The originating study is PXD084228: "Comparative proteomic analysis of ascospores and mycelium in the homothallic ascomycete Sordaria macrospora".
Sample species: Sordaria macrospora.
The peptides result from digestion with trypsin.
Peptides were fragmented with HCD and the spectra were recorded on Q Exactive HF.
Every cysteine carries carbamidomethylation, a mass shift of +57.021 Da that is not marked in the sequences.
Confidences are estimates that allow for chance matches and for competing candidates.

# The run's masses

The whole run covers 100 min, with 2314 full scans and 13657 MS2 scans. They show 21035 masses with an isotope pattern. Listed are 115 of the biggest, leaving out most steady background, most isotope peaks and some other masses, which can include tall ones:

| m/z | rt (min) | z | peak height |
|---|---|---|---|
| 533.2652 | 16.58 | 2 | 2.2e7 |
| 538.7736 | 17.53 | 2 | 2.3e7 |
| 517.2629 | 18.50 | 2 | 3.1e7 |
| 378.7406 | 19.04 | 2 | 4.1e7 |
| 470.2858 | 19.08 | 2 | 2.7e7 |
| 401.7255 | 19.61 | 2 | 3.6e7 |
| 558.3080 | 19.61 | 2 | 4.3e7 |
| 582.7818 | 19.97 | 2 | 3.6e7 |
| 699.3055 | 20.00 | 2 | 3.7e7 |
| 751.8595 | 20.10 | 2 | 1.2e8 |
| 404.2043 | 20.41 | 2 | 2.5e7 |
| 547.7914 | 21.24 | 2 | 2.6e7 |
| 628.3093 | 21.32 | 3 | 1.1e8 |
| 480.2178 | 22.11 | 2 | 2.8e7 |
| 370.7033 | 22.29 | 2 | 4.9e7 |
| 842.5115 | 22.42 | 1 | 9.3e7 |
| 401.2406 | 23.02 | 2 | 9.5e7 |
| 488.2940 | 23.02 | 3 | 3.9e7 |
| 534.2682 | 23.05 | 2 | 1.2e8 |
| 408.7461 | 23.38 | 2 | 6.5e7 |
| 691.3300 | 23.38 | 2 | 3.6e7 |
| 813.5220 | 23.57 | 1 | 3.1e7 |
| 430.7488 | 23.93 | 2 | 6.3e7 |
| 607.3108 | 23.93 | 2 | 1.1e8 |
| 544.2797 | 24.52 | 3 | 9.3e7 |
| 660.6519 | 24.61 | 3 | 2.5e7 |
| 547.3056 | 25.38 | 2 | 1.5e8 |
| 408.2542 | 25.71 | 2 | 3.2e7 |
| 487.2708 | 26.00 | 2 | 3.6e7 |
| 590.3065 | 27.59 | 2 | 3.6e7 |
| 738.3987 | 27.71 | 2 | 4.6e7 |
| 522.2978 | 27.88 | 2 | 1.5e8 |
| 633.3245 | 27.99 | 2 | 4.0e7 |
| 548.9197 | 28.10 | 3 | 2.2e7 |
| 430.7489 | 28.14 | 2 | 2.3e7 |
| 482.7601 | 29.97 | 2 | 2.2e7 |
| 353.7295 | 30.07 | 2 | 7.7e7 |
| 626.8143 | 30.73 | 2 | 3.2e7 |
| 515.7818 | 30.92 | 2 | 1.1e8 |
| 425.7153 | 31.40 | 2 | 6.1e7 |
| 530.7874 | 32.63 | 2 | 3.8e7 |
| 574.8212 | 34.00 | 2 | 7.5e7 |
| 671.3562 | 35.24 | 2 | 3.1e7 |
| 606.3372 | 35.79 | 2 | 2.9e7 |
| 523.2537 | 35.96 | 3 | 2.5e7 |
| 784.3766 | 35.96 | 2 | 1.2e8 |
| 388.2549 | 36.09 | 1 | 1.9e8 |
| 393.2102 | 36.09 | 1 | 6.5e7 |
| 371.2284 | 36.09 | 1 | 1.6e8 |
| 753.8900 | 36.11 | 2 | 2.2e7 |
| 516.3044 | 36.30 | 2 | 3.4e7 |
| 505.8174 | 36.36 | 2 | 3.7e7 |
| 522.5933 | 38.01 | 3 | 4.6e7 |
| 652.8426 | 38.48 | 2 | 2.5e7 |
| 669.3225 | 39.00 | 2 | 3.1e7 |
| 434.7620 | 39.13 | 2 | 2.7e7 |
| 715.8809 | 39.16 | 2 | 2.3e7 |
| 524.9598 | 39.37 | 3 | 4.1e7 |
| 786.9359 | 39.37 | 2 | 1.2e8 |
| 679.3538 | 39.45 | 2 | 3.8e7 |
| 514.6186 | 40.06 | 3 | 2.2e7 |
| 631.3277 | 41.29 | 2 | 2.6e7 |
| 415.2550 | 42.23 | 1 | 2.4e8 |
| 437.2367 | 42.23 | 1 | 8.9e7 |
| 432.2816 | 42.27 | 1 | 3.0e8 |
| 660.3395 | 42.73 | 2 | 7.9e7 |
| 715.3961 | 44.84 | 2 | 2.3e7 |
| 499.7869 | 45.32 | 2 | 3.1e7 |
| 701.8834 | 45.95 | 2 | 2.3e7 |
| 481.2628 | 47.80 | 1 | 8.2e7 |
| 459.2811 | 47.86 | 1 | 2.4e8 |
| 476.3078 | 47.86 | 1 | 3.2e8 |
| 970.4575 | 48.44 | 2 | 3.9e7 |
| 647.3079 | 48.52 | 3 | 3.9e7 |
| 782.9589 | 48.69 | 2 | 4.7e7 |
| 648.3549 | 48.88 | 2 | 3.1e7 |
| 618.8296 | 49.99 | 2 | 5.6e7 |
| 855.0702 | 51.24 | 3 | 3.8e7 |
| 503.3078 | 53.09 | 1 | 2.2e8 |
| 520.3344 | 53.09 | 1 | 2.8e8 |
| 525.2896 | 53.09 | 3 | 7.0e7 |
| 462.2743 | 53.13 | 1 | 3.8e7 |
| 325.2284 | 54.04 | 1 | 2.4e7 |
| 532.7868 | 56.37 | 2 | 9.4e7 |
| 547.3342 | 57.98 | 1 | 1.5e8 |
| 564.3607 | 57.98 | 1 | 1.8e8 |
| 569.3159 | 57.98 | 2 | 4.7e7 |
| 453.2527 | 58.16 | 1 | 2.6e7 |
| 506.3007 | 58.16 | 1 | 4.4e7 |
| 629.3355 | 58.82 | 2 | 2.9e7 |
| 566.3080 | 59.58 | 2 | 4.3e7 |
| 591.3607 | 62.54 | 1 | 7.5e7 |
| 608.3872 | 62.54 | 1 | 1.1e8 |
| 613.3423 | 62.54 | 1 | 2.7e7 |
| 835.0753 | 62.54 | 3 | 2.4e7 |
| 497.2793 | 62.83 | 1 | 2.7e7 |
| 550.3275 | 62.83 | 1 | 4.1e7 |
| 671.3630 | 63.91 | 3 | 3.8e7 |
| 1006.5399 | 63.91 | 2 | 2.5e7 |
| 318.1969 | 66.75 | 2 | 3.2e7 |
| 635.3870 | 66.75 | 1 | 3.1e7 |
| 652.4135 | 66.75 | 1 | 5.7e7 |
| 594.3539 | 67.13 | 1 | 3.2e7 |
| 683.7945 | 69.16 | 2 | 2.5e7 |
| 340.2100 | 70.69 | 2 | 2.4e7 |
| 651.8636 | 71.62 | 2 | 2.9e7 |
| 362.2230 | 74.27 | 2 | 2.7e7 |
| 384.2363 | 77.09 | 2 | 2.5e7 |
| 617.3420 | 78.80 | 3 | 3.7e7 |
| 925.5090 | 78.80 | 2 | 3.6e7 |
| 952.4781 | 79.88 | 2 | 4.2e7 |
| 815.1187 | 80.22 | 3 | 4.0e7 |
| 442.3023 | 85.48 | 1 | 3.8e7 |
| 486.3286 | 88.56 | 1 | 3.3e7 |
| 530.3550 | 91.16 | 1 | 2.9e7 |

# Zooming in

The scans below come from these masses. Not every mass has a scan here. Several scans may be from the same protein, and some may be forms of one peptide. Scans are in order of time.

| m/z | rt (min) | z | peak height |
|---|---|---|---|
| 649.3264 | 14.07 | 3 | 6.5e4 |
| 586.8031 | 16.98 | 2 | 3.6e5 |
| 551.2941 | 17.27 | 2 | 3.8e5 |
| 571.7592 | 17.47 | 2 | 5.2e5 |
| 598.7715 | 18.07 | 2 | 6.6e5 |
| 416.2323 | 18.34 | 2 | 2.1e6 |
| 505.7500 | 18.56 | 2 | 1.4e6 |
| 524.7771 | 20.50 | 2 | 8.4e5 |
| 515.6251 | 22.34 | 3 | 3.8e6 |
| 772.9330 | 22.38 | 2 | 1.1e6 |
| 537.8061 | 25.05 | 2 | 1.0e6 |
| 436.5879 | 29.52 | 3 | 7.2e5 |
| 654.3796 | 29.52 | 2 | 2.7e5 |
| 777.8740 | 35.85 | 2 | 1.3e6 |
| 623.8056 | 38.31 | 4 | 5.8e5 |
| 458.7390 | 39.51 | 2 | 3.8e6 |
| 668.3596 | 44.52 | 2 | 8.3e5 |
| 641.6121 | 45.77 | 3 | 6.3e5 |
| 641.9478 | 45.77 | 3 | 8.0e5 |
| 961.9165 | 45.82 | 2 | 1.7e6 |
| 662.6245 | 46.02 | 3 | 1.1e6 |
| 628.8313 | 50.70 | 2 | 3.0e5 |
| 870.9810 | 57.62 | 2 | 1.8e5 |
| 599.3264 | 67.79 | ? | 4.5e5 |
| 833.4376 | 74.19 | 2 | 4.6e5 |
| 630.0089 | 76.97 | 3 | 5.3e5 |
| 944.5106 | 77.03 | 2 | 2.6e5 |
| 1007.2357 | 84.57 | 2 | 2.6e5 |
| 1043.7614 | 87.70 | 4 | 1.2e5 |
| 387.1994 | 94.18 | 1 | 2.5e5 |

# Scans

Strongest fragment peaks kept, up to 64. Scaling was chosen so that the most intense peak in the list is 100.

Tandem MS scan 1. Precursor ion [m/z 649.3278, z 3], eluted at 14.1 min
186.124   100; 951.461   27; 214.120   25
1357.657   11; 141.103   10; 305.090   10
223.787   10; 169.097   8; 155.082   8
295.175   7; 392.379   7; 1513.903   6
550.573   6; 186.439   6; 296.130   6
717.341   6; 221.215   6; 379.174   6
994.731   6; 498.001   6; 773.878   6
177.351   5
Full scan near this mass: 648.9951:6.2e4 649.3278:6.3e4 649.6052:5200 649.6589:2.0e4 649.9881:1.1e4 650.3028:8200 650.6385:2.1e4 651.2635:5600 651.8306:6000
Interpreted peaks: 717.341 -> y(6), 951.461 -> y(8), 773.878 -> y(14) 2+, 214.120 -> b(2), 186.124 -> a(2), 155.082 -> int. PG
Rank 1: NVGKPGSPEQPHDAQQQK picked at isotope +1
Estimated probability: 60%
From: RRM domain-containing protein (SMACR_02147, A0A8S8ZV21), if the peptide is right

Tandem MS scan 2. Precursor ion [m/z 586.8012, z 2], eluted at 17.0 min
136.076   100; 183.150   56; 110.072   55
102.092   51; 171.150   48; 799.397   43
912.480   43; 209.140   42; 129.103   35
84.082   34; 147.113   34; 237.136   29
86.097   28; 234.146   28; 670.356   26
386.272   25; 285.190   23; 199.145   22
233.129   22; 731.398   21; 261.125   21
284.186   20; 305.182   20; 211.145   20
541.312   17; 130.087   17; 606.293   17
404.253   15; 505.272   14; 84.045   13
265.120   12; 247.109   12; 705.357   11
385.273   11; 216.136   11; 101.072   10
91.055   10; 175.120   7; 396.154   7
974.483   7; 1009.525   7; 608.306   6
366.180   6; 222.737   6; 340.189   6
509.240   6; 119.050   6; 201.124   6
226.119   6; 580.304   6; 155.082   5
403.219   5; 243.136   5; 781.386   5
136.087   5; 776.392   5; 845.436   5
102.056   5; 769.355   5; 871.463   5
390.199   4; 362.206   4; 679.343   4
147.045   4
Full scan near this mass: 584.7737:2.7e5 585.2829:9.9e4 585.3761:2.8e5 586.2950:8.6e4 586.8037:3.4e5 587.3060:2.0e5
Interpreted peaks: 147.113 -> y(1), 234.146 -> y(2), 305.182 -> y(3), 404.253 -> y(4), 541.312 -> y(5), 670.356 -> y(6), 799.397 -> y(7), 912.480 -> y(8), 505.272 -> y(9) 2+, 261.125 -> b(2), 769.355 -> b(6), 129.103 -> y(1)-H2O, 130.087 -> y(1)-NH3, 216.136 -> y(2)-H2O, 781.386 -> y(7)-H2O, 233.129 -> a(2), 183.150 -> int. PL-CO, 209.140 -> int. HV-CO, 211.145 -> int. PL, 237.136 -> int. HV, 243.136 -> int. LE, 340.189 -> int. PLE, 366.180 -> int. EHV, 396.154 -> int. EEH, 509.240 -> int. LEEH, 606.293 -> int. PLEEH, 705.357 -> int. PLEEHV, 84.045 -> imm(E-H2O), 84.082 -> imm(K-NH3), 86.097 -> imm(L/I), 102.056 -> imm(E), 110.072 -> imm(H), 136.076 -> imm(Y)
Rank 1: YPLEEHVASK
Estimated probability: 99%
From: Luciferase-like domain-containing protein (SMACR_08553, A0A8S9A1G6)

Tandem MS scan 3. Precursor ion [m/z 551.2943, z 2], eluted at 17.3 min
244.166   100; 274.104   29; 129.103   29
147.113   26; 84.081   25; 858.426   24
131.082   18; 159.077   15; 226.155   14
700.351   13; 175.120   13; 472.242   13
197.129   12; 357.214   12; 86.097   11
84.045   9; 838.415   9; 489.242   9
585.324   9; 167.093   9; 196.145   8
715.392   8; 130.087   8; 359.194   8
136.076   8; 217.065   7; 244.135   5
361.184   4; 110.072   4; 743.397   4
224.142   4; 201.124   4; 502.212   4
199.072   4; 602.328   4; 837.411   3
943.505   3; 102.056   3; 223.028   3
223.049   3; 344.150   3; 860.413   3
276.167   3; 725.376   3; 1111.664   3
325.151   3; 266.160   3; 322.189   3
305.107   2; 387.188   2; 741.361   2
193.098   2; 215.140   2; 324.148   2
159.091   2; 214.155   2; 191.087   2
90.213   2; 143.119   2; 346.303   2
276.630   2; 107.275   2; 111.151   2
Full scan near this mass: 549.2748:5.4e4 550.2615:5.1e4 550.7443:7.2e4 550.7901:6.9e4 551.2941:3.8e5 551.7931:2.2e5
Interpreted peaks: 147.113 -> y(1), 244.166 -> y(2), 359.194 -> y(3), 715.392 -> y(6), 943.505 -> y(8), 159.077 -> b(2), 274.104 -> b(3), 387.188 -> b(4), 502.212 -> b(5), 743.397 -> b(7), 858.426 -> b(8), 129.103 -> y(1)-H2O, 130.087 -> y(1)-NH3, 226.155 -> y(2)-H2O, 725.376 -> b(7)-H2O, 131.082 -> a(2), 357.214 -> int. IDK, 472.242 -> int. DIDK, 84.081 -> imm(K-NH3), 86.097 -> imm(L/I)
Rank 1: SADIDKLDPK
Estimated probability: 99%
From: FAD dependent oxidoreductase domain-containing protein (SMACR_06593, A0A8S8ZTL9)

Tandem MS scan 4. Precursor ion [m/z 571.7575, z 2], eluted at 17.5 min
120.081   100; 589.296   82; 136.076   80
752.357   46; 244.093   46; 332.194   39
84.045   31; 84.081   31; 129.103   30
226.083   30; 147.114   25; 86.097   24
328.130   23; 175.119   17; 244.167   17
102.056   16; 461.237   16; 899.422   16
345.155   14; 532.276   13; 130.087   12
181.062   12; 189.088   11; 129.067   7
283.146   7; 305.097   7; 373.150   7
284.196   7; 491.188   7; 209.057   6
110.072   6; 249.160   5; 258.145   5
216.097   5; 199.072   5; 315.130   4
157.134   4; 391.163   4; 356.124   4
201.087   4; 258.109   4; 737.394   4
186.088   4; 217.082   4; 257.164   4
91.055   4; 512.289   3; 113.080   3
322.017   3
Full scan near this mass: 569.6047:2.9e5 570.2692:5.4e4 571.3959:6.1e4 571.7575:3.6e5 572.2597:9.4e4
Interpreted peaks: 147.114 -> y(1), 332.194 -> y(3), 461.237 -> y(4), 532.276 -> y(5), 589.296 -> y(6), 752.357 -> y(7), 899.422 -> y(8), 244.093 -> b(2), 391.163 -> b(3), 129.103 -> y(1)-H2O, 130.087 -> y(1)-NH3, 257.164 -> y(2)-H2O, 258.145 -> y(2)-NH3, 226.083 -> b(2)-H2O, 373.150 -> b(3)-H2O, 102.056 -> a(1), 216.097 -> a(2), 129.067 -> int. GA, 186.088 -> int. GQ, 201.087 -> int. AE, 258.109 -> int. GAE, 315.130 -> int. EGQ, 84.045 -> imm(E-H2O), 84.081 -> imm(K-NH3), 120.081 -> imm(F), 136.076 -> imm(Y)
Rank 1: ENFYGAEGQK
Estimated probability: 90%
From: Luciferase-like domain-containing protein (SMACR_08553, A0A8S9A1G6)

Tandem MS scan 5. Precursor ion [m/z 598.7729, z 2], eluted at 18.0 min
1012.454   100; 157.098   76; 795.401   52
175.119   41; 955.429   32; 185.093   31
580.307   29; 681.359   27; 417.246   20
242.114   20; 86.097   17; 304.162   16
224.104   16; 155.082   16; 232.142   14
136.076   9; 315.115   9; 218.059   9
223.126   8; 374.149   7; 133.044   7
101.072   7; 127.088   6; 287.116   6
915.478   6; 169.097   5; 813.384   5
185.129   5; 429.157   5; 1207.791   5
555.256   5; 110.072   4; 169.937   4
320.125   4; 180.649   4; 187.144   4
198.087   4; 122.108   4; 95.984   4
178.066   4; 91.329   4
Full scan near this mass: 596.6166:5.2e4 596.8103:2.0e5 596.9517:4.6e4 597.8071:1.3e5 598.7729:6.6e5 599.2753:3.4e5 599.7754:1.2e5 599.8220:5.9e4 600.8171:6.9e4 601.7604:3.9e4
Interpreted peaks: 175.119 -> y(1), 304.162 -> y(2), 417.246 -> y(3), 580.307 -> y(4), 681.359 -> y(5), 795.401 -> y(6), 955.429 -> y(7), 1012.454 -> y(8), 555.256 -> y(9) 2+, 185.093 -> b(2), 242.114 -> b(3), 224.104 -> b(3)-H2O, 157.098 -> a(2), 127.088 -> int. PG-CO, 155.082 -> int. PG, 218.059 -> int. GC, 315.115 -> int. PGC, 429.157 -> int. PGCN, 86.097 -> imm(L/I), 133.044 -> imm(C(cam)), 136.076 -> imm(Y)
Rank 1: SPGCNTYLER
Estimated probability: 99%
From: Uncharacterized protein (SMACR_08289, A0A8S8ZPF2)

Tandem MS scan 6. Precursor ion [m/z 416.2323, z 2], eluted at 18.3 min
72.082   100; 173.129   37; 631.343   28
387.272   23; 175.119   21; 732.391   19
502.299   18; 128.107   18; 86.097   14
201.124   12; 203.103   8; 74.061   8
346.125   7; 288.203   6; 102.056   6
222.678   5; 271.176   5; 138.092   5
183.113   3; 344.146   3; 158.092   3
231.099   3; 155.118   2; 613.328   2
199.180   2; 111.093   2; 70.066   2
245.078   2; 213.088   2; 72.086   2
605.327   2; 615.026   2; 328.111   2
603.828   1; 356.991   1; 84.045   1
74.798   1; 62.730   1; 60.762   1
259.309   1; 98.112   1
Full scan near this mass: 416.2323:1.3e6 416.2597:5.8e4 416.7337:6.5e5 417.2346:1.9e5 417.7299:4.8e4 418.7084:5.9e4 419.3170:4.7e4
Interpreted peaks: 175.119 -> y(1), 288.203 -> y(2), 387.272 -> y(3), 502.299 -> y(4), 631.343 -> y(5), 732.391 -> y(6), 201.124 -> b(2), 158.092 -> y(1)-NH3, 271.176 -> y(2)-NH3, 613.328 -> y(5)-H2O, 183.113 -> b(2)-H2O, 173.129 -> a(2), 203.103 -> int. TE-CO, 213.088 -> int. TE-H2O, 231.099 -> int. TE, 245.078 -> int. ED, 344.146 -> int. EDV, 346.125 -> int. TED, 72.082 -> imm(V), 74.061 -> imm(T), 84.045 -> imm(E-H2O), 86.097 -> imm(L/I), 102.056 -> imm(E)
Rank 1: VTEDVLR
Estimated probability: 99%
From: RRM domain-containing protein (SMACR_02147, A0A8S8ZV21)

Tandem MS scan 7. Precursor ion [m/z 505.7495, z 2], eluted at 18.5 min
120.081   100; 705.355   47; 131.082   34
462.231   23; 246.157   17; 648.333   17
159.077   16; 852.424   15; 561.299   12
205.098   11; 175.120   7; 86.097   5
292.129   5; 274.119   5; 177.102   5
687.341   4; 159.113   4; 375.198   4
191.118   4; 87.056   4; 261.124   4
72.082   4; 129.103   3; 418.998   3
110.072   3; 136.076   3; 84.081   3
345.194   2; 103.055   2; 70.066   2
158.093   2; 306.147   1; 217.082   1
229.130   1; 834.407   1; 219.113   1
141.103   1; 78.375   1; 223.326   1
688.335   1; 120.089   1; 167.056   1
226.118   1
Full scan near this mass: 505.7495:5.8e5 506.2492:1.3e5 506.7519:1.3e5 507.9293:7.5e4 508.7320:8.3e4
Interpreted peaks: 175.120 -> y(1), 246.157 -> y(2), 375.198 -> y(3), 462.231 -> y(4), 561.299 -> y(5), 648.333 -> y(6), 705.355 -> y(7), 852.424 -> y(8), 159.077 -> b(2), 306.147 -> b(3), 158.093 -> y(1)-NH3, 229.130 -> y(2)-NH3, 687.341 -> y(7)-H2O, 688.335 -> y(7)-NH3, 834.407 -> y(8)-H2O, 131.082 -> a(2), 177.102 -> int. FG-CO, 191.118 -> int. AF-CO, 205.098 -> int. FG, 217.082 -> int. SE, 219.113 -> int. AF, 274.119 -> int. FGS-H2O, 292.129 -> int. FGS, 72.082 -> imm(V), 120.081 -> imm(F)
Rank 1: SAFGSVSEAR
Estimated probability: 99%
From: RRM domain-containing protein (SMACR_02147, A0A8S8ZV21)

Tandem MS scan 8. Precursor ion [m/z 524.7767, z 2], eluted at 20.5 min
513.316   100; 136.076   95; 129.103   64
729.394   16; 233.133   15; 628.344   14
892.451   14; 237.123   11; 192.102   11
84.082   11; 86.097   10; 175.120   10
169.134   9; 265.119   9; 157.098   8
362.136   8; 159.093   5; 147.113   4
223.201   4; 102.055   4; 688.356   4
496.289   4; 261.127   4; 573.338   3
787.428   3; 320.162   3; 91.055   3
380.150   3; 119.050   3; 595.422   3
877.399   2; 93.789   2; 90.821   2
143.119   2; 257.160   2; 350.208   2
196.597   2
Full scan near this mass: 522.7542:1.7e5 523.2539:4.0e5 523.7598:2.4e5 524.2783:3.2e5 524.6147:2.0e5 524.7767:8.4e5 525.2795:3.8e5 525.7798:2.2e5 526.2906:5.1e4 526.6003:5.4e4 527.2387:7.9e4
Interpreted peaks: 175.120 -> y(1), 513.316 -> y(5), 257.160 -> y(5) 2+, 628.344 -> y(6), 729.394 -> y(7), 892.451 -> y(8), 157.098 -> b(2), 320.162 -> b(3), 496.289 -> y(5)-NH3, 129.103 -> a(2), 237.123 -> int. YT-CO, 265.119 -> int. YT, 136.076 -> imm(Y)
Rank 1: GVYTDPAAVR
Estimated probability: 99%
From: Luciferase-like domain-containing protein (SMACR_08553, A0A8S9A1G6)

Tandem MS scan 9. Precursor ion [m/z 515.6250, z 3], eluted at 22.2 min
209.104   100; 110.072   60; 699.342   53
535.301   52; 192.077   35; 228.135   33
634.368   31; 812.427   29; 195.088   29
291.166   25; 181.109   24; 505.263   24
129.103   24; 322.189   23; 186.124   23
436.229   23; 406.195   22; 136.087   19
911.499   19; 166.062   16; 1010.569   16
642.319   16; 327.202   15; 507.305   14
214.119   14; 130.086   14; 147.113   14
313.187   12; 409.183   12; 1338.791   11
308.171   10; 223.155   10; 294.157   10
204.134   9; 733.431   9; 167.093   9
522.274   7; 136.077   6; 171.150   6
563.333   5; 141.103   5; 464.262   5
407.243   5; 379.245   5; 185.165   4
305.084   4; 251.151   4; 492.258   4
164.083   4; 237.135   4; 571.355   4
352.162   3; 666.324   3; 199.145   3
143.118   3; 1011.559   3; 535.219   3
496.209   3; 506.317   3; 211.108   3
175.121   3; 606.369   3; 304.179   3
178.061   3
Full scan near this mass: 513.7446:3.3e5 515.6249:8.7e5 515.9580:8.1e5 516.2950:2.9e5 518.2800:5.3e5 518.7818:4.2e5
Interpreted peaks: 147.113 -> y(1), 204.134 -> y(2), 291.166 -> y(3), 406.195 -> y(4), 505.263 -> y(5), 642.319 -> y(6), 699.342 -> y(7), 812.427 -> y(8), 911.499 -> y(9), 1010.569 -> y(10), 209.104 -> b(2), 322.189 -> b(3), 436.229 -> b(4), 535.301 -> b(5), 634.368 -> b(6), 733.431 -> b(7), 129.103 -> y(1)-H2O, 130.086 -> y(1)-NH3, 186.124 -> y(2)-H2O, 195.088 -> y(4)-NH3 2+, 304.179 -> b(3)-H2O, 181.109 -> a(2), 507.305 -> a(5), 606.369 -> a(6), 171.150 -> int. VV-CO, 199.145 -> int. VV, 214.119 -> int. NV, 223.155 -> int. HI-CO, 228.135 -> int. IN, 237.135 -> int. HV, 251.151 -> int. HI, 294.157 -> int. GHV, 308.171 -> int. IGH, 313.187 -> int. NVV, 327.202 -> int. INV, 352.162 -> int. HVD, 407.243 -> int. VIGH, 409.183 -> int. GHVD, 464.262 -> int. HINV, 110.072 -> imm(H)
Rank 1: AHINVVVIGHVDSGK
Estimated probability: 99%
From: Elongation factor 1-alpha (TEF, Q09069)

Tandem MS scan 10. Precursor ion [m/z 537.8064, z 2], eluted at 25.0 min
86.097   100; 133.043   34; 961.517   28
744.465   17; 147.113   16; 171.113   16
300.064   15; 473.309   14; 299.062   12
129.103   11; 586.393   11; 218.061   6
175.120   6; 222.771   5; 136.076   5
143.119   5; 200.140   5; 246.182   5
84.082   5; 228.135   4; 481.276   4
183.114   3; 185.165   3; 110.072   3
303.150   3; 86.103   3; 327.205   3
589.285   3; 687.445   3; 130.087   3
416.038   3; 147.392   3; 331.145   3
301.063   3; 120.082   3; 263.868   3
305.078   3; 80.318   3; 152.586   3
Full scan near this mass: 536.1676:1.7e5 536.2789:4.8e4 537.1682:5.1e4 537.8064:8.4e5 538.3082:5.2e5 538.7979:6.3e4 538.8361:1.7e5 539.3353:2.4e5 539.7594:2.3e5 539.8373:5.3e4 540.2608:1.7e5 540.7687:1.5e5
Interpreted peaks: 147.113 -> y(1), 246.182 -> y(2), 473.309 -> y(5), 586.393 -> y(6), 687.445 -> y(7), 744.465 -> y(8), 961.517 -> y(10), 171.113 -> b(2), 331.145 -> b(3), 129.103 -> y(1)-H2O, 130.087 -> y(1)-NH3, 143.119 -> a(2), 303.150 -> a(3), 218.061 -> int. GC, 228.135 -> int. GAV, 327.205 -> int. GAVV, 84.082 -> imm(K-NH3), 86.097 -> imm(L/I), 133.043 -> imm(C(cam))
Rank 1: IGCGTIGAVVK
Estimated probability: 99%
From: FAD dependent oxidoreductase domain-containing protein (SMACR_06593, A0A8S8ZTL9)

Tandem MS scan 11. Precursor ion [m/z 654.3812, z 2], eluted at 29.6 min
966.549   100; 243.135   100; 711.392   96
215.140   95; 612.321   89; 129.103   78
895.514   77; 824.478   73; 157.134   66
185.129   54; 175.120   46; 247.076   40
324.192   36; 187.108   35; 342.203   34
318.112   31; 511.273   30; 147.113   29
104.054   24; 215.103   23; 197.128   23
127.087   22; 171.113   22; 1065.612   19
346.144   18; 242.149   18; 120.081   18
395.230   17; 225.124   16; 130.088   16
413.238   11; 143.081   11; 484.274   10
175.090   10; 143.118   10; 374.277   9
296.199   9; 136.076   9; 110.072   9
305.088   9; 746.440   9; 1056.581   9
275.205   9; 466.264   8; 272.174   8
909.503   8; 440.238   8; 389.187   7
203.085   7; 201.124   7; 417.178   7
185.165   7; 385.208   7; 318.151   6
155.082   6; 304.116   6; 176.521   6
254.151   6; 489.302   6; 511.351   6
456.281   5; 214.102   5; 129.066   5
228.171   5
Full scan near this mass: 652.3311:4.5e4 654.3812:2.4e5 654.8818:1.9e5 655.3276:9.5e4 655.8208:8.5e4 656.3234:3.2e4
Interpreted peaks: 175.120 -> y(1), 440.238 -> y(3), 511.273 -> y(4), 612.321 -> y(5), 711.392 -> y(6), 824.478 -> y(7), 895.514 -> y(8), 966.549 -> y(9), 1065.612 -> y(10), 243.135 -> b(2), 342.203 -> b(3), 413.238 -> b(4), 484.274 -> b(5), 225.124 -> b(2)-H2O, 324.192 -> b(3)-H2O, 395.230 -> b(4)-H2O, 466.264 -> b(5)-H2O, 215.140 -> a(2), 456.281 -> a(5), 143.081 -> int. AA, 143.118 -> int. VA-CO, 171.113 -> int. VA, 201.124 -> int. VT, 242.149 -> int. VAA, 110.072 -> imm(H)
Rank 1: ELVAALVTAQHR
Estimated probability: 99%
From: Uncharacterized protein (SMACR_08289, A0A8S8ZPF2)
Likely interfering peptide: IAMDVASSEFYKEDVKK, 3+, precursor 654.00. Ions: 147.113 -> y(1), 185.129 -> b(2), 374.277 -> y(3), 489.302 -> y(4), 746.440 -> y(6), 909.503 -> y(7), 1056.581 -> y(8)

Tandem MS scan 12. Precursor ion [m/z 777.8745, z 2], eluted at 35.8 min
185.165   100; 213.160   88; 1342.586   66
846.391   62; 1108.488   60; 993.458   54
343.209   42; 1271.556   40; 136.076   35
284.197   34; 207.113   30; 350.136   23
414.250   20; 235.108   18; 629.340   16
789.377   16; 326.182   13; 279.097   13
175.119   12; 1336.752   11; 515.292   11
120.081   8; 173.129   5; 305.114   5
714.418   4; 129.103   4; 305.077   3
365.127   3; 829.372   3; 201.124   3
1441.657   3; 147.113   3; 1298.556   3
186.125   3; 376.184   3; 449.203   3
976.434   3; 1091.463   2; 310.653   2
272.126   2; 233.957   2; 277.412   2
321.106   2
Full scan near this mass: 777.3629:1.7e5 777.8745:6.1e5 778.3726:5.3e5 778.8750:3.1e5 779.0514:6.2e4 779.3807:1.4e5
Interpreted peaks: 175.119 -> y(1), 343.209 -> y(3), 414.250 -> y(4), 515.292 -> y(5), 629.340 -> y(6), 846.391 -> y(8), 993.458 -> y(9), 1108.488 -> y(10), 1271.556 -> y(11), 1342.586 -> y(12), 1441.657 -> y(13), 213.160 -> b(2), 284.197 -> b(3), 326.182 -> y(3)-NH3, 829.372 -> y(8)-NH3, 976.434 -> y(9)-NH3, 1091.463 -> y(10)-NH3, 185.165 -> a(2), 207.113 -> int. AY-CO, 235.108 -> int. AY, 279.097 -> int. YD, 350.136 -> int. AYD, 365.127 -> int. FGC, 449.203 -> int. VAYD, 120.081 -> imm(F), 136.076 -> imm(Y)
Rank 1: LVAYDFGCNTAPAR
Estimated probability: 99%
From: Uncharacterized protein (SMACR_08289, A0A8S8ZPF2)

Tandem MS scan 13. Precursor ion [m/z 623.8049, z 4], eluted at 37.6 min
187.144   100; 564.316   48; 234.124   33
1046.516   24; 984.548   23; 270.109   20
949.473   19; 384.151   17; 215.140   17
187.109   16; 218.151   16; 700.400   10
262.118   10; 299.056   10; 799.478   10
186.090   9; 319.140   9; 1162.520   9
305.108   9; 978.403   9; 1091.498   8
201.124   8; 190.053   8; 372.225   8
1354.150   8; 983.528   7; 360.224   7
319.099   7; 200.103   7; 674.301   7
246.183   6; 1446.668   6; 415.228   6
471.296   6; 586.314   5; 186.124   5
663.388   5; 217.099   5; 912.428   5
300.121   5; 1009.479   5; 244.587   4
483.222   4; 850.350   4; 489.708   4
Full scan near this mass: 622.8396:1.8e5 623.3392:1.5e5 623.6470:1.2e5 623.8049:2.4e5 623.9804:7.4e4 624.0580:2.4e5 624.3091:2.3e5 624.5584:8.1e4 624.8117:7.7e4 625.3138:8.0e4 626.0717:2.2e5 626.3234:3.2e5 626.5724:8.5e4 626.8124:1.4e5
Interpreted peaks: 246.183 -> y(2), 360.224 -> y(3), 564.316 -> y(5), 663.388 -> y(6), 949.473 -> y(9), 1046.516 -> y(10), 187.109 -> b(2), 850.350 -> b(7), 978.403 -> b(8), 489.708 -> b(8) 2+, 1091.498 -> b(9), 1162.520 -> b(10), 674.301 -> b(12) 2+, 1446.668 -> b(13), 270.109 -> int. PGD, 319.140 -> int. GFN, 384.151 -> int. PGDN, 483.222 -> int. PGDNV
Rank 1: SVEMHHEQLAQGVPGDNVGFNVK
Estimated probability: 99%
From: Elongation factor 1-alpha (TEF, Q09069)

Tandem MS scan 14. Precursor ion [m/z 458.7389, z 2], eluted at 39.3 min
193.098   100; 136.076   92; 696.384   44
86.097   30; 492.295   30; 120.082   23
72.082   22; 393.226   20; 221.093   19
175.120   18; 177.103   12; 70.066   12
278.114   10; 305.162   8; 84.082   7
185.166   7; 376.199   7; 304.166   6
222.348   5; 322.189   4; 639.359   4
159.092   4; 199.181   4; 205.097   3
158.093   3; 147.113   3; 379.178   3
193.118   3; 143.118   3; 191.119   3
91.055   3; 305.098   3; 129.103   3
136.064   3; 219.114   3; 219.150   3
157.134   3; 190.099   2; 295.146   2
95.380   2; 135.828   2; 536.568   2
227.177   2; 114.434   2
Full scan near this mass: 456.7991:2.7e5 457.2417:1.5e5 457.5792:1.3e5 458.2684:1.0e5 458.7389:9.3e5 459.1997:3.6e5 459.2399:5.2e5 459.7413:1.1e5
Interpreted peaks: 175.120 -> y(1), 322.189 -> y(2), 393.226 -> y(3), 492.295 -> y(4), 639.359 -> y(5), 696.384 -> y(6), 221.093 -> b(2), 278.114 -> b(3), 158.093 -> y(1)-NH3, 305.162 -> y(2)-NH3, 376.199 -> y(3)-NH3, 193.098 -> a(2), 177.103 -> int. GF-CO, 191.119 -> int. AF-CO, 205.097 -> int. GF, 219.114 -> int. AF, 304.166 -> int. GFV, 72.082 -> imm(V), 120.082 -> imm(F), 136.076 -> imm(Y)
Rank 1: GYGFVAFR
Estimated probability: 99%
From: RRM domain-containing protein (SMACR_02147, A0A8S8ZV21)

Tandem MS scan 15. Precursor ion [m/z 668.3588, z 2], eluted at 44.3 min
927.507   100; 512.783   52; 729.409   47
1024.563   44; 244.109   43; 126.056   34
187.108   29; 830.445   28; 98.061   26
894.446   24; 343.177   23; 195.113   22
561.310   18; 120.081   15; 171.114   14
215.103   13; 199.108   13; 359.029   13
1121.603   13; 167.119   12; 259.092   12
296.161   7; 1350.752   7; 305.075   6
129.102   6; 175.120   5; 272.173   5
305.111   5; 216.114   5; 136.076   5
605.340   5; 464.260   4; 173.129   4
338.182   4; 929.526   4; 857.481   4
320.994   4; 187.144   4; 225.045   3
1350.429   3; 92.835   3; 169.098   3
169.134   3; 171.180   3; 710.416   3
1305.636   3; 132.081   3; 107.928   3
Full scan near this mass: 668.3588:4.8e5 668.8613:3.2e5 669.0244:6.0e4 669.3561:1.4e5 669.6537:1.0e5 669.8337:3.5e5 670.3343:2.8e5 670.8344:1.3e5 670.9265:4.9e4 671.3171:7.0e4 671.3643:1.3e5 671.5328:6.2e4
Interpreted peaks: 175.120 -> y(1), 272.173 -> y(2), 729.409 -> y(6), 830.445 -> y(7), 927.507 -> y(8), 464.260 -> y(8) 2+, 1024.563 -> y(9), 512.783 -> y(9) 2+, 1121.603 -> y(10), 561.310 -> y(10) 2+, 215.103 -> b(2), 187.108 -> a(2), 167.119 -> int. PP-CO, 171.114 -> int. PT-CO, 195.113 -> int. PP, 199.108 -> int. PT, 296.161 -> int. PPT, 120.081 -> imm(F)
Rank 1: DVPPPTPVNFPR
Estimated probability: 99%
From: Uncharacterized protein (SMACR_08289, A0A8S8ZPF2)

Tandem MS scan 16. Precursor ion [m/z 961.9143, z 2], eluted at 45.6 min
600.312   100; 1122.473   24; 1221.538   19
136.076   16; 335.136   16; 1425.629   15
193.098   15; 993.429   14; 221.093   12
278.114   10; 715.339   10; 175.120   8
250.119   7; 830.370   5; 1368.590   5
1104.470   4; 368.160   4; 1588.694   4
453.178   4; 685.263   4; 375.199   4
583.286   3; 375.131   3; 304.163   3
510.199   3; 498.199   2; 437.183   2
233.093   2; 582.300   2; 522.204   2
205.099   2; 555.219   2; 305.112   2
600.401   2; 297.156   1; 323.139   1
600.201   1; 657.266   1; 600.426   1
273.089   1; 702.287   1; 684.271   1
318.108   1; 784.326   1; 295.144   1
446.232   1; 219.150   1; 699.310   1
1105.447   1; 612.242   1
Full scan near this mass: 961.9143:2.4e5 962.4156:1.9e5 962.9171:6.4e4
Interpreted peaks: 175.120 -> y(1), 304.163 -> y(2), 375.199 -> y(3), 446.232 -> y(4), 600.312 -> y(6), 715.339 -> y(7), 830.370 -> y(8), 993.429 -> y(9), 1122.473 -> y(10), 1221.538 -> y(11), 1425.629 -> y(13), 1588.694 -> y(14), 221.093 -> b(2), 335.136 -> b(3), 498.199 -> b(4), 555.219 -> b(5), 702.287 -> b(6), 582.300 -> y(6)-H2O, 583.286 -> y(6)-NH3, 1104.470 -> y(10)-H2O, 1105.447 -> y(10)-NH3, 318.108 -> b(3)-NH3, 684.271 -> b(6)-H2O, 685.263 -> b(6)-NH3, 784.326 -> b(7)-NH3, 193.098 -> a(2), 205.099 -> int. GF, 250.119 -> int. YN-CO, 278.114 -> int. YN, 297.156 -> int. PGAA, 368.160 -> int. YGF, 136.076 -> imm(Y)
Rank 1: GYNYGFVEYDDPGAAER
Estimated probability: 99%
From: RRM domain-containing protein (SMACR_02147, A0A8S8ZV21)

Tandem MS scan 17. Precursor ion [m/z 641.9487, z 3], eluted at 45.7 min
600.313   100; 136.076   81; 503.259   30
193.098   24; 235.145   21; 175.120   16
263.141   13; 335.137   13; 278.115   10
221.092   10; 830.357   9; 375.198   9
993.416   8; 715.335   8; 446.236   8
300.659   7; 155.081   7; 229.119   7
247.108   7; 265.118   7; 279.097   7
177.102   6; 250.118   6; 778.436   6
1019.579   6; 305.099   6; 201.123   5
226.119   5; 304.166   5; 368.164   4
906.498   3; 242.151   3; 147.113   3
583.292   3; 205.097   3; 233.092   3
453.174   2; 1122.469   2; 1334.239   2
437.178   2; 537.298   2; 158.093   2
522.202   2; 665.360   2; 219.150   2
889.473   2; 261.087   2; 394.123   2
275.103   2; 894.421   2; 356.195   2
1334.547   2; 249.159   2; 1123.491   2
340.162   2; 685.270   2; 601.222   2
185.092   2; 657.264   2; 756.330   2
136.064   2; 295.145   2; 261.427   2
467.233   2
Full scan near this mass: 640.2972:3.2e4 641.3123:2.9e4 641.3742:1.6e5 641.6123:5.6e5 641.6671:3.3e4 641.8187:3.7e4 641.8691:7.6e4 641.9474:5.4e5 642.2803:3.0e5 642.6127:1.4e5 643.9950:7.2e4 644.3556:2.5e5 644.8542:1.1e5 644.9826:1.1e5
Interpreted peaks: 175.120 -> y(1), 304.166 -> y(2), 375.198 -> y(3), 446.236 -> y(4), 503.259 -> y(5), 600.313 -> y(6), 300.659 -> y(6) 2+, 715.335 -> y(7), 830.357 -> y(8), 993.416 -> y(9), 1122.469 -> y(10), 221.092 -> b(2), 335.137 -> b(3), 158.093 -> y(1)-NH3, 583.292 -> y(6)-NH3, 685.270 -> b(6)-NH3, 193.098 -> a(2), 155.081 -> int. PG, 177.102 -> int. GF-CO, 201.123 -> int. VE-CO, 205.097 -> int. GF, 226.119 -> int. PGA, 229.119 -> int. VE, 250.118 -> int. YN-CO, 278.115 -> int. YN, 279.097 -> int. YD, 368.164 -> int. YGF, 394.123 -> int. YDD, 467.233 -> int. YGFV, 136.076 -> imm(Y)
Rank 1: GYNYGFVEYDDPGAAER picked at isotope +1
Estimated probability: 99%
From: RRM domain-containing protein (SMACR_02147, A0A8S8ZV21)

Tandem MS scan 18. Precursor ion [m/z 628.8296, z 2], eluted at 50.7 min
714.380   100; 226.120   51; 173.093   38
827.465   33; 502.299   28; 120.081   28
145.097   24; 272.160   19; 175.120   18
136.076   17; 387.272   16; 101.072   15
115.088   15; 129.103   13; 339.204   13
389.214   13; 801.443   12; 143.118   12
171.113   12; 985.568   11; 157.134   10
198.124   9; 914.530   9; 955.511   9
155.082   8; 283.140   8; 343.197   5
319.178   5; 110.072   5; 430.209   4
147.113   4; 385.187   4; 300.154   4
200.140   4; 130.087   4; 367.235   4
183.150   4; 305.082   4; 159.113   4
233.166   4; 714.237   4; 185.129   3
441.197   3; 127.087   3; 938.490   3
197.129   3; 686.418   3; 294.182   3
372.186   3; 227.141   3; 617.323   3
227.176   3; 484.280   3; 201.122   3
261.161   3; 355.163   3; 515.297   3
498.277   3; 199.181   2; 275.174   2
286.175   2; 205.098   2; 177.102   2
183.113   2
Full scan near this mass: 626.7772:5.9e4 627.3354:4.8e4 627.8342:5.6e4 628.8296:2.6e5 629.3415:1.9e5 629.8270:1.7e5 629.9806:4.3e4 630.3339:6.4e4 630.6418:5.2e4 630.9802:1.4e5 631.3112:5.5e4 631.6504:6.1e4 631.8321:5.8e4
Interpreted peaks: 175.120 -> y(1), 387.272 -> y(3), 502.299 -> y(4), 617.323 -> y(5), 714.380 -> y(6), 827.465 -> y(7), 205.098 -> b(2), 430.209 -> b(4), 938.490 -> y(8)-NH3, 177.102 -> a(2), 283.140 -> int. GPQ, 339.204 -> int. PQL, 441.197 -> int. LPDD, 101.072 -> imm(Q), 120.081 -> imm(F)
Rank 1: FGPQLPDDLVR
Estimated probability: 90%
From: Endoplasmic reticulum-Golgi intermediate compartment protein (SMACR_04901, A0A8S8ZLH8)

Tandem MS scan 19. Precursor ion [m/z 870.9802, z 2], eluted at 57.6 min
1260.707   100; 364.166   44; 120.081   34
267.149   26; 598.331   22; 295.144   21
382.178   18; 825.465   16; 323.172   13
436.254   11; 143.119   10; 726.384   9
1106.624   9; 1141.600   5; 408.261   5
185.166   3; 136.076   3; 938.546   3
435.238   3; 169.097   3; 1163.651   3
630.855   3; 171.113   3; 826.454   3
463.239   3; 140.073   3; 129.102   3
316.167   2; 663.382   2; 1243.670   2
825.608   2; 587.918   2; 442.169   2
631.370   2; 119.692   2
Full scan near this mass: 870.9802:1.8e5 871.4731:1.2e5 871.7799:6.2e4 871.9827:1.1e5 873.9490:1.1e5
Interpreted peaks: 598.331 -> y(5), 726.384 -> y(6), 825.465 -> y(7), 938.546 -> y(8), 1106.624 -> y(10), 1163.651 -> y(11), 1260.707 -> y(12), 630.855 -> y(12) 2+, 295.144 -> b(2), 382.178 -> b(3), 1243.670 -> y(12)-NH3, 364.166 -> b(3)-H2O, 463.239 -> b(4)-H2O, 267.149 -> a(2), 169.097 -> int. PA, 323.172 -> int. PGPA, 436.254 -> int. PGPAI, 120.081 -> imm(F)
Rank 1: FFSVPGPAIVQPTPQR
Estimated probability: 99%
From: Luciferase-like domain-containing protein (SMACR_08553, A0A8S9A1G6)

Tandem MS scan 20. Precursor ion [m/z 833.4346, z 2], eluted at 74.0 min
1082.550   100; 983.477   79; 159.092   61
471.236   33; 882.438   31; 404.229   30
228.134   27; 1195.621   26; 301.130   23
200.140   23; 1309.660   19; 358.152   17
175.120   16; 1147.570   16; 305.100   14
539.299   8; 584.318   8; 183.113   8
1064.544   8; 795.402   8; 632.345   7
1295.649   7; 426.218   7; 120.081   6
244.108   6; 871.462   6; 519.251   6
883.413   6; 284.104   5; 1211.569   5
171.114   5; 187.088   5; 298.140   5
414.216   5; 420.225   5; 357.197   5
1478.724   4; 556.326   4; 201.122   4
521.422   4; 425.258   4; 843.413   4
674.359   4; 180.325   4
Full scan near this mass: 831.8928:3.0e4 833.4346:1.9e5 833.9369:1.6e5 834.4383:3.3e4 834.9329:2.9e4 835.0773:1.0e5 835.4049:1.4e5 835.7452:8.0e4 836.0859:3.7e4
Interpreted peaks: 175.120 -> y(1), 404.229 -> y(4), 519.251 -> y(5), 632.345 -> y(6), 795.402 -> y(7), 882.438 -> y(8), 983.477 -> y(9), 1082.550 -> y(10), 1195.621 -> y(11), 1309.660 -> y(12), 171.114 -> b(2), 357.197 -> b(3), 471.236 -> b(4), 584.318 -> b(5), 871.462 -> b(8), 1064.544 -> y(10)-H2O, 1478.724 -> y(13)-NH3, 556.326 -> a(5), 183.113 -> int. VT-H2O, 200.140 -> int. NI-CO, 201.122 -> int. VT, 228.134 -> int. NI, 244.108 -> int. GW, 301.130 -> int. WN, 358.152 -> int. GWN, 414.216 -> int. WNI, 159.092 -> imm(W)
Rank 1: LGWNIVTSYLDSAAR
Estimated probability: 99%
From: Luciferase-like domain-containing protein (SMACR_08553, A0A8S9A1G6)

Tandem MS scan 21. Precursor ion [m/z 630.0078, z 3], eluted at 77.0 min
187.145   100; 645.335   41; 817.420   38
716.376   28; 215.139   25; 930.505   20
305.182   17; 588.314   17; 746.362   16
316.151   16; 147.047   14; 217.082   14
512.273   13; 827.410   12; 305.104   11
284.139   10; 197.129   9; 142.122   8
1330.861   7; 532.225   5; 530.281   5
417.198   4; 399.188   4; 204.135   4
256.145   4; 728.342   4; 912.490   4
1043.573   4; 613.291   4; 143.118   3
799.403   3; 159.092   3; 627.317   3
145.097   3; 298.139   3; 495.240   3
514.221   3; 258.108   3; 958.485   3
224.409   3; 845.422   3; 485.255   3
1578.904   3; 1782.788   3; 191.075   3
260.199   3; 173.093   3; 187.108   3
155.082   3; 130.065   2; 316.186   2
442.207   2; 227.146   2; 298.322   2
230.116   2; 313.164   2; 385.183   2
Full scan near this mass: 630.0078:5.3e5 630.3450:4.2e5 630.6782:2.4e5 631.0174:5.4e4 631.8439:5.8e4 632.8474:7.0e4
Interpreted peaks: 204.135 -> y(2), 305.182 -> y(3), 588.314 -> y(5), 645.335 -> y(6), 716.376 -> y(7), 817.420 -> y(8), 930.505 -> y(9), 215.139 -> b(2), 316.186 -> b(3), 530.281 -> b(5), 746.362 -> b(7), 845.422 -> b(8), 187.108 -> y(2)-NH3, 799.403 -> y(8)-H2O, 912.490 -> y(9)-H2O, 197.129 -> b(2)-H2O, 512.273 -> b(5)-H2O, 728.342 -> b(7)-H2O, 827.410 -> b(8)-H2O, 187.145 -> a(2), 145.097 -> int. TA-CO, 155.082 -> int. GP, 173.093 -> int. TA, 217.082 -> int. TD, 230.116 -> int. TAG, 256.145 -> int. PW-CO, 284.139 -> int. PW, 298.139 -> int. TDV-H2O, 316.151 -> int. TDV, 417.198 -> int. TDVT, 442.207 -> int. GPWT, 159.092 -> imm(W)
Rank 1: TITDVTDVILTAGPWTGK
Estimated probability: 99%
From: FAD dependent oxidoreductase domain-containing protein (SMACR_06593, A0A8S8ZTL9)

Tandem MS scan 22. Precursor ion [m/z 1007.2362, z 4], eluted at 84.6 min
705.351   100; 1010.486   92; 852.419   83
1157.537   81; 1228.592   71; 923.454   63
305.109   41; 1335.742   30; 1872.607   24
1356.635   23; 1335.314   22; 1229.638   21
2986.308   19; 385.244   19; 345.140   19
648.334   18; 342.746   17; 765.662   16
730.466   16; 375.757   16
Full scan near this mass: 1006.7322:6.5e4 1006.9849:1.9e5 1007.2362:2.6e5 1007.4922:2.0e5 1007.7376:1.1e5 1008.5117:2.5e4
Interpreted peaks: 648.334 -> y(6), 705.351 -> y(7), 852.419 -> y(8), 923.454 -> y(9), 1010.486 -> y(10), 1228.592 -> y(12)
Rank 1: EDTSGHFHIFVGDLSNEVNDEVLLQAFSAFGSVSEAR picked at isotope +2
Estimated probability: 50%
Lower-ranked matches: EDTSGHFHIFVGDLSN(deam)EVNDEVLLQAFSAFGSVSEAR picked at isotope +1 - 5%; EDTSGHFHIFVGDLSNEVN(deam)DEVLLQAFSAFGSVSEAR picked at isotope +1 - 5%
From: RRM domain-containing protein (SMACR_02147, A0A8S8ZV21), if the peptide is right

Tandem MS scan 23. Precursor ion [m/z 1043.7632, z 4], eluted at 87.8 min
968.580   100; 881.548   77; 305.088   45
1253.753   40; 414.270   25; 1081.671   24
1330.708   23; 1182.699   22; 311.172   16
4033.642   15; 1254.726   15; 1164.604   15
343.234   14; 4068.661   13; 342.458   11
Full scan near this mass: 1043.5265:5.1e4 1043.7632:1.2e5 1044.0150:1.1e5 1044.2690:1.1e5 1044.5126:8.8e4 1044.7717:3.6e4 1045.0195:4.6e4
Interpreted peaks: 343.234 -> y(3), 414.270 -> y(4), 881.548 -> y(9), 968.580 -> y(10), 1081.671 -> y(11), 1182.699 -> y(12), 1253.753 -> y(13), 311.172 -> b(3), 1164.604 -> b(11)
Rank 1: NVPLPETADQVQCDEDQCNDLISYIATISPVLASAPVK picked at isotope +1
Estimated probability: 40%
Lower-ranked matches: NVPLPETADQVQCDEDQCN(deam)DLISYIATISPVLASAPVK - 10%
From: FAD dependent oxidoreductase domain-containing protein (SMACR_06593, A0A8S8ZTL9), if the peptide is right

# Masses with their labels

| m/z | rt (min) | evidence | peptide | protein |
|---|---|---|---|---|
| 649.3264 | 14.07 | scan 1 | NVGKPGSPEQPHDAQQQK picked at isotope +1 (uncertain) | RRM domain-containing protein (A0A8S8ZV21), if the peptide is right |
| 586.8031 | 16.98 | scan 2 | YPLEEHVASK | Luciferase-like domain-containing protein (A0A8S9A1G6) |
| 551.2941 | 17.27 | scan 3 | SADIDKLDPK | FAD dependent oxidoreductase domain-containing protein (A0A8S8ZTL9) |
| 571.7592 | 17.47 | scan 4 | ENFYGAEGQK | Luciferase-like domain-containing protein (A0A8S9A1G6) |
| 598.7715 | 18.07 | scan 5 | SPGCNTYLER | Uncharacterized protein (A0A8S8ZPF2) |
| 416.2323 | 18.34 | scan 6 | VTEDVLR | RRM domain-containing protein (A0A8S8ZV21) |
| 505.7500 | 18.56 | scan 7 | SAFGSVSEAR | RRM domain-containing protein (A0A8S8ZV21) |
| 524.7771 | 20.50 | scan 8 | GVYTDPAAVR | Luciferase-like domain-containing protein (A0A8S9A1G6) |
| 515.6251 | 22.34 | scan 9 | AHINVVVIGHVDSGK | TEF |
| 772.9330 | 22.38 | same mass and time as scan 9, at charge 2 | AHINVVVIGHVDSGK | TEF |
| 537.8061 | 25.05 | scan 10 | IGCGTIGAVVK | FAD dependent oxidoreductase domain-containing protein (A0A8S8ZTL9) |
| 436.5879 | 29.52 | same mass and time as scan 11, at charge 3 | ELVAALVTAQHR | Uncharacterized protein (A0A8S8ZPF2) |
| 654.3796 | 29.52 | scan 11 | ELVAALVTAQHR | Uncharacterized protein (A0A8S8ZPF2) |
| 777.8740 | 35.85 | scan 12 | LVAYDFGCNTAPAR | Uncharacterized protein (A0A8S8ZPF2) |
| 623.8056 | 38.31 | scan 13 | SVEMHHEQLAQGVPGDNVGFNVK | TEF |
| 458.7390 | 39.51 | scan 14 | GYGFVAFR | RRM domain-containing protein (A0A8S8ZV21) |
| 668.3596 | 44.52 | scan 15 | DVPPPTPVNFPR | Uncharacterized protein (A0A8S8ZPF2) |
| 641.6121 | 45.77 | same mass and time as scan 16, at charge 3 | GYNYGFVEYDDPGAAER | RRM domain-containing protein (A0A8S8ZV21) |
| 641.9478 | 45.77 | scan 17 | GYNYGFVEYDDPGAAER picked at isotope +1 | RRM domain-containing protein (A0A8S8ZV21) |
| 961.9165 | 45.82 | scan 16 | GYNYGFVEYDDPGAAER | RRM domain-containing protein (A0A8S8ZV21) |
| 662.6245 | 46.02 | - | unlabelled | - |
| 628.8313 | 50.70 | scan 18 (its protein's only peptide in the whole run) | FGPQLPDDLVR | Endoplasmic reticulum-Golgi intermediate compartment protein (A0A8S8ZLH8) (rests on one peptide) |
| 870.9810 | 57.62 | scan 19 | FFSVPGPAIVQPTPQR | Luciferase-like domain-containing protein (A0A8S9A1G6) |
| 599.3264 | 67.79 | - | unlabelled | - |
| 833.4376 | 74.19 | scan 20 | LGWNIVTSYLDSAAR | Luciferase-like domain-containing protein (A0A8S9A1G6) |
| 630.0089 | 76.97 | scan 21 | TITDVTDVILTAGPWTGK | FAD dependent oxidoreductase domain-containing protein (A0A8S8ZTL9) |
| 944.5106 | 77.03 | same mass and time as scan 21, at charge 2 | TITDVTDVILTAGPWTGK | FAD dependent oxidoreductase domain-containing protein (A0A8S8ZTL9) |
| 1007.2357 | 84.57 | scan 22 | EDTSGHFHIFVGDLSNEVNDEVLLQAFSAFGSVSEAR picked at isotope +2 (only a guess) | RRM domain-containing protein (A0A8S8ZV21), if the peptide is right |
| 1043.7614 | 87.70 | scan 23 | NVPLPETADQVQCDEDQCNDLISYIATISPVLASAPVK picked at isotope +1 (only a guess) | FAD dependent oxidoreductase domain-containing protein (A0A8S8ZTL9), if the peptide is right |
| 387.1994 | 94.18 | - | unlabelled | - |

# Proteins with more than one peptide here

- Scans 2, 4, 8, 19 and 20: 5 peptides of Luciferase-like domain-containing protein (SMACR_08553, A0A8S9A1G6). These scans cover residues 143-157, 202-211, 219-234 and 451-470 of its 487 residues.
- Scans 3, 10 and 21: 3 peptides of FAD dependent oxidoreductase domain-containing protein (SMACR_06593, A0A8S8ZTL9). These scans cover residues 107-117, 272-289 and 462-471 of its 475 residues. Scan 23 may belong here too.
- Scans 5, 11, 12 and 15: 4 peptides of Uncharacterized protein (SMACR_08289, A0A8S8ZPF2). These scans cover residues 21-32, 127-136, 233-246 and 326-337 of its 630 residues.
- Scans 6, 7, 14, 16 and 17: 4 peptides of RRM domain-containing protein (SMACR_02147, A0A8S8ZV21). These scans cover residues 102-108, 145-161, 217-226 and 238-245 of its 495 residues. Scans 1 and 22 may belong here too.
- Scans 9 and 13: 2 peptides of Elongation factor 1-alpha (TEF, Q09069). These scans cover residues 7-21 and 290-312 of its 460 residues.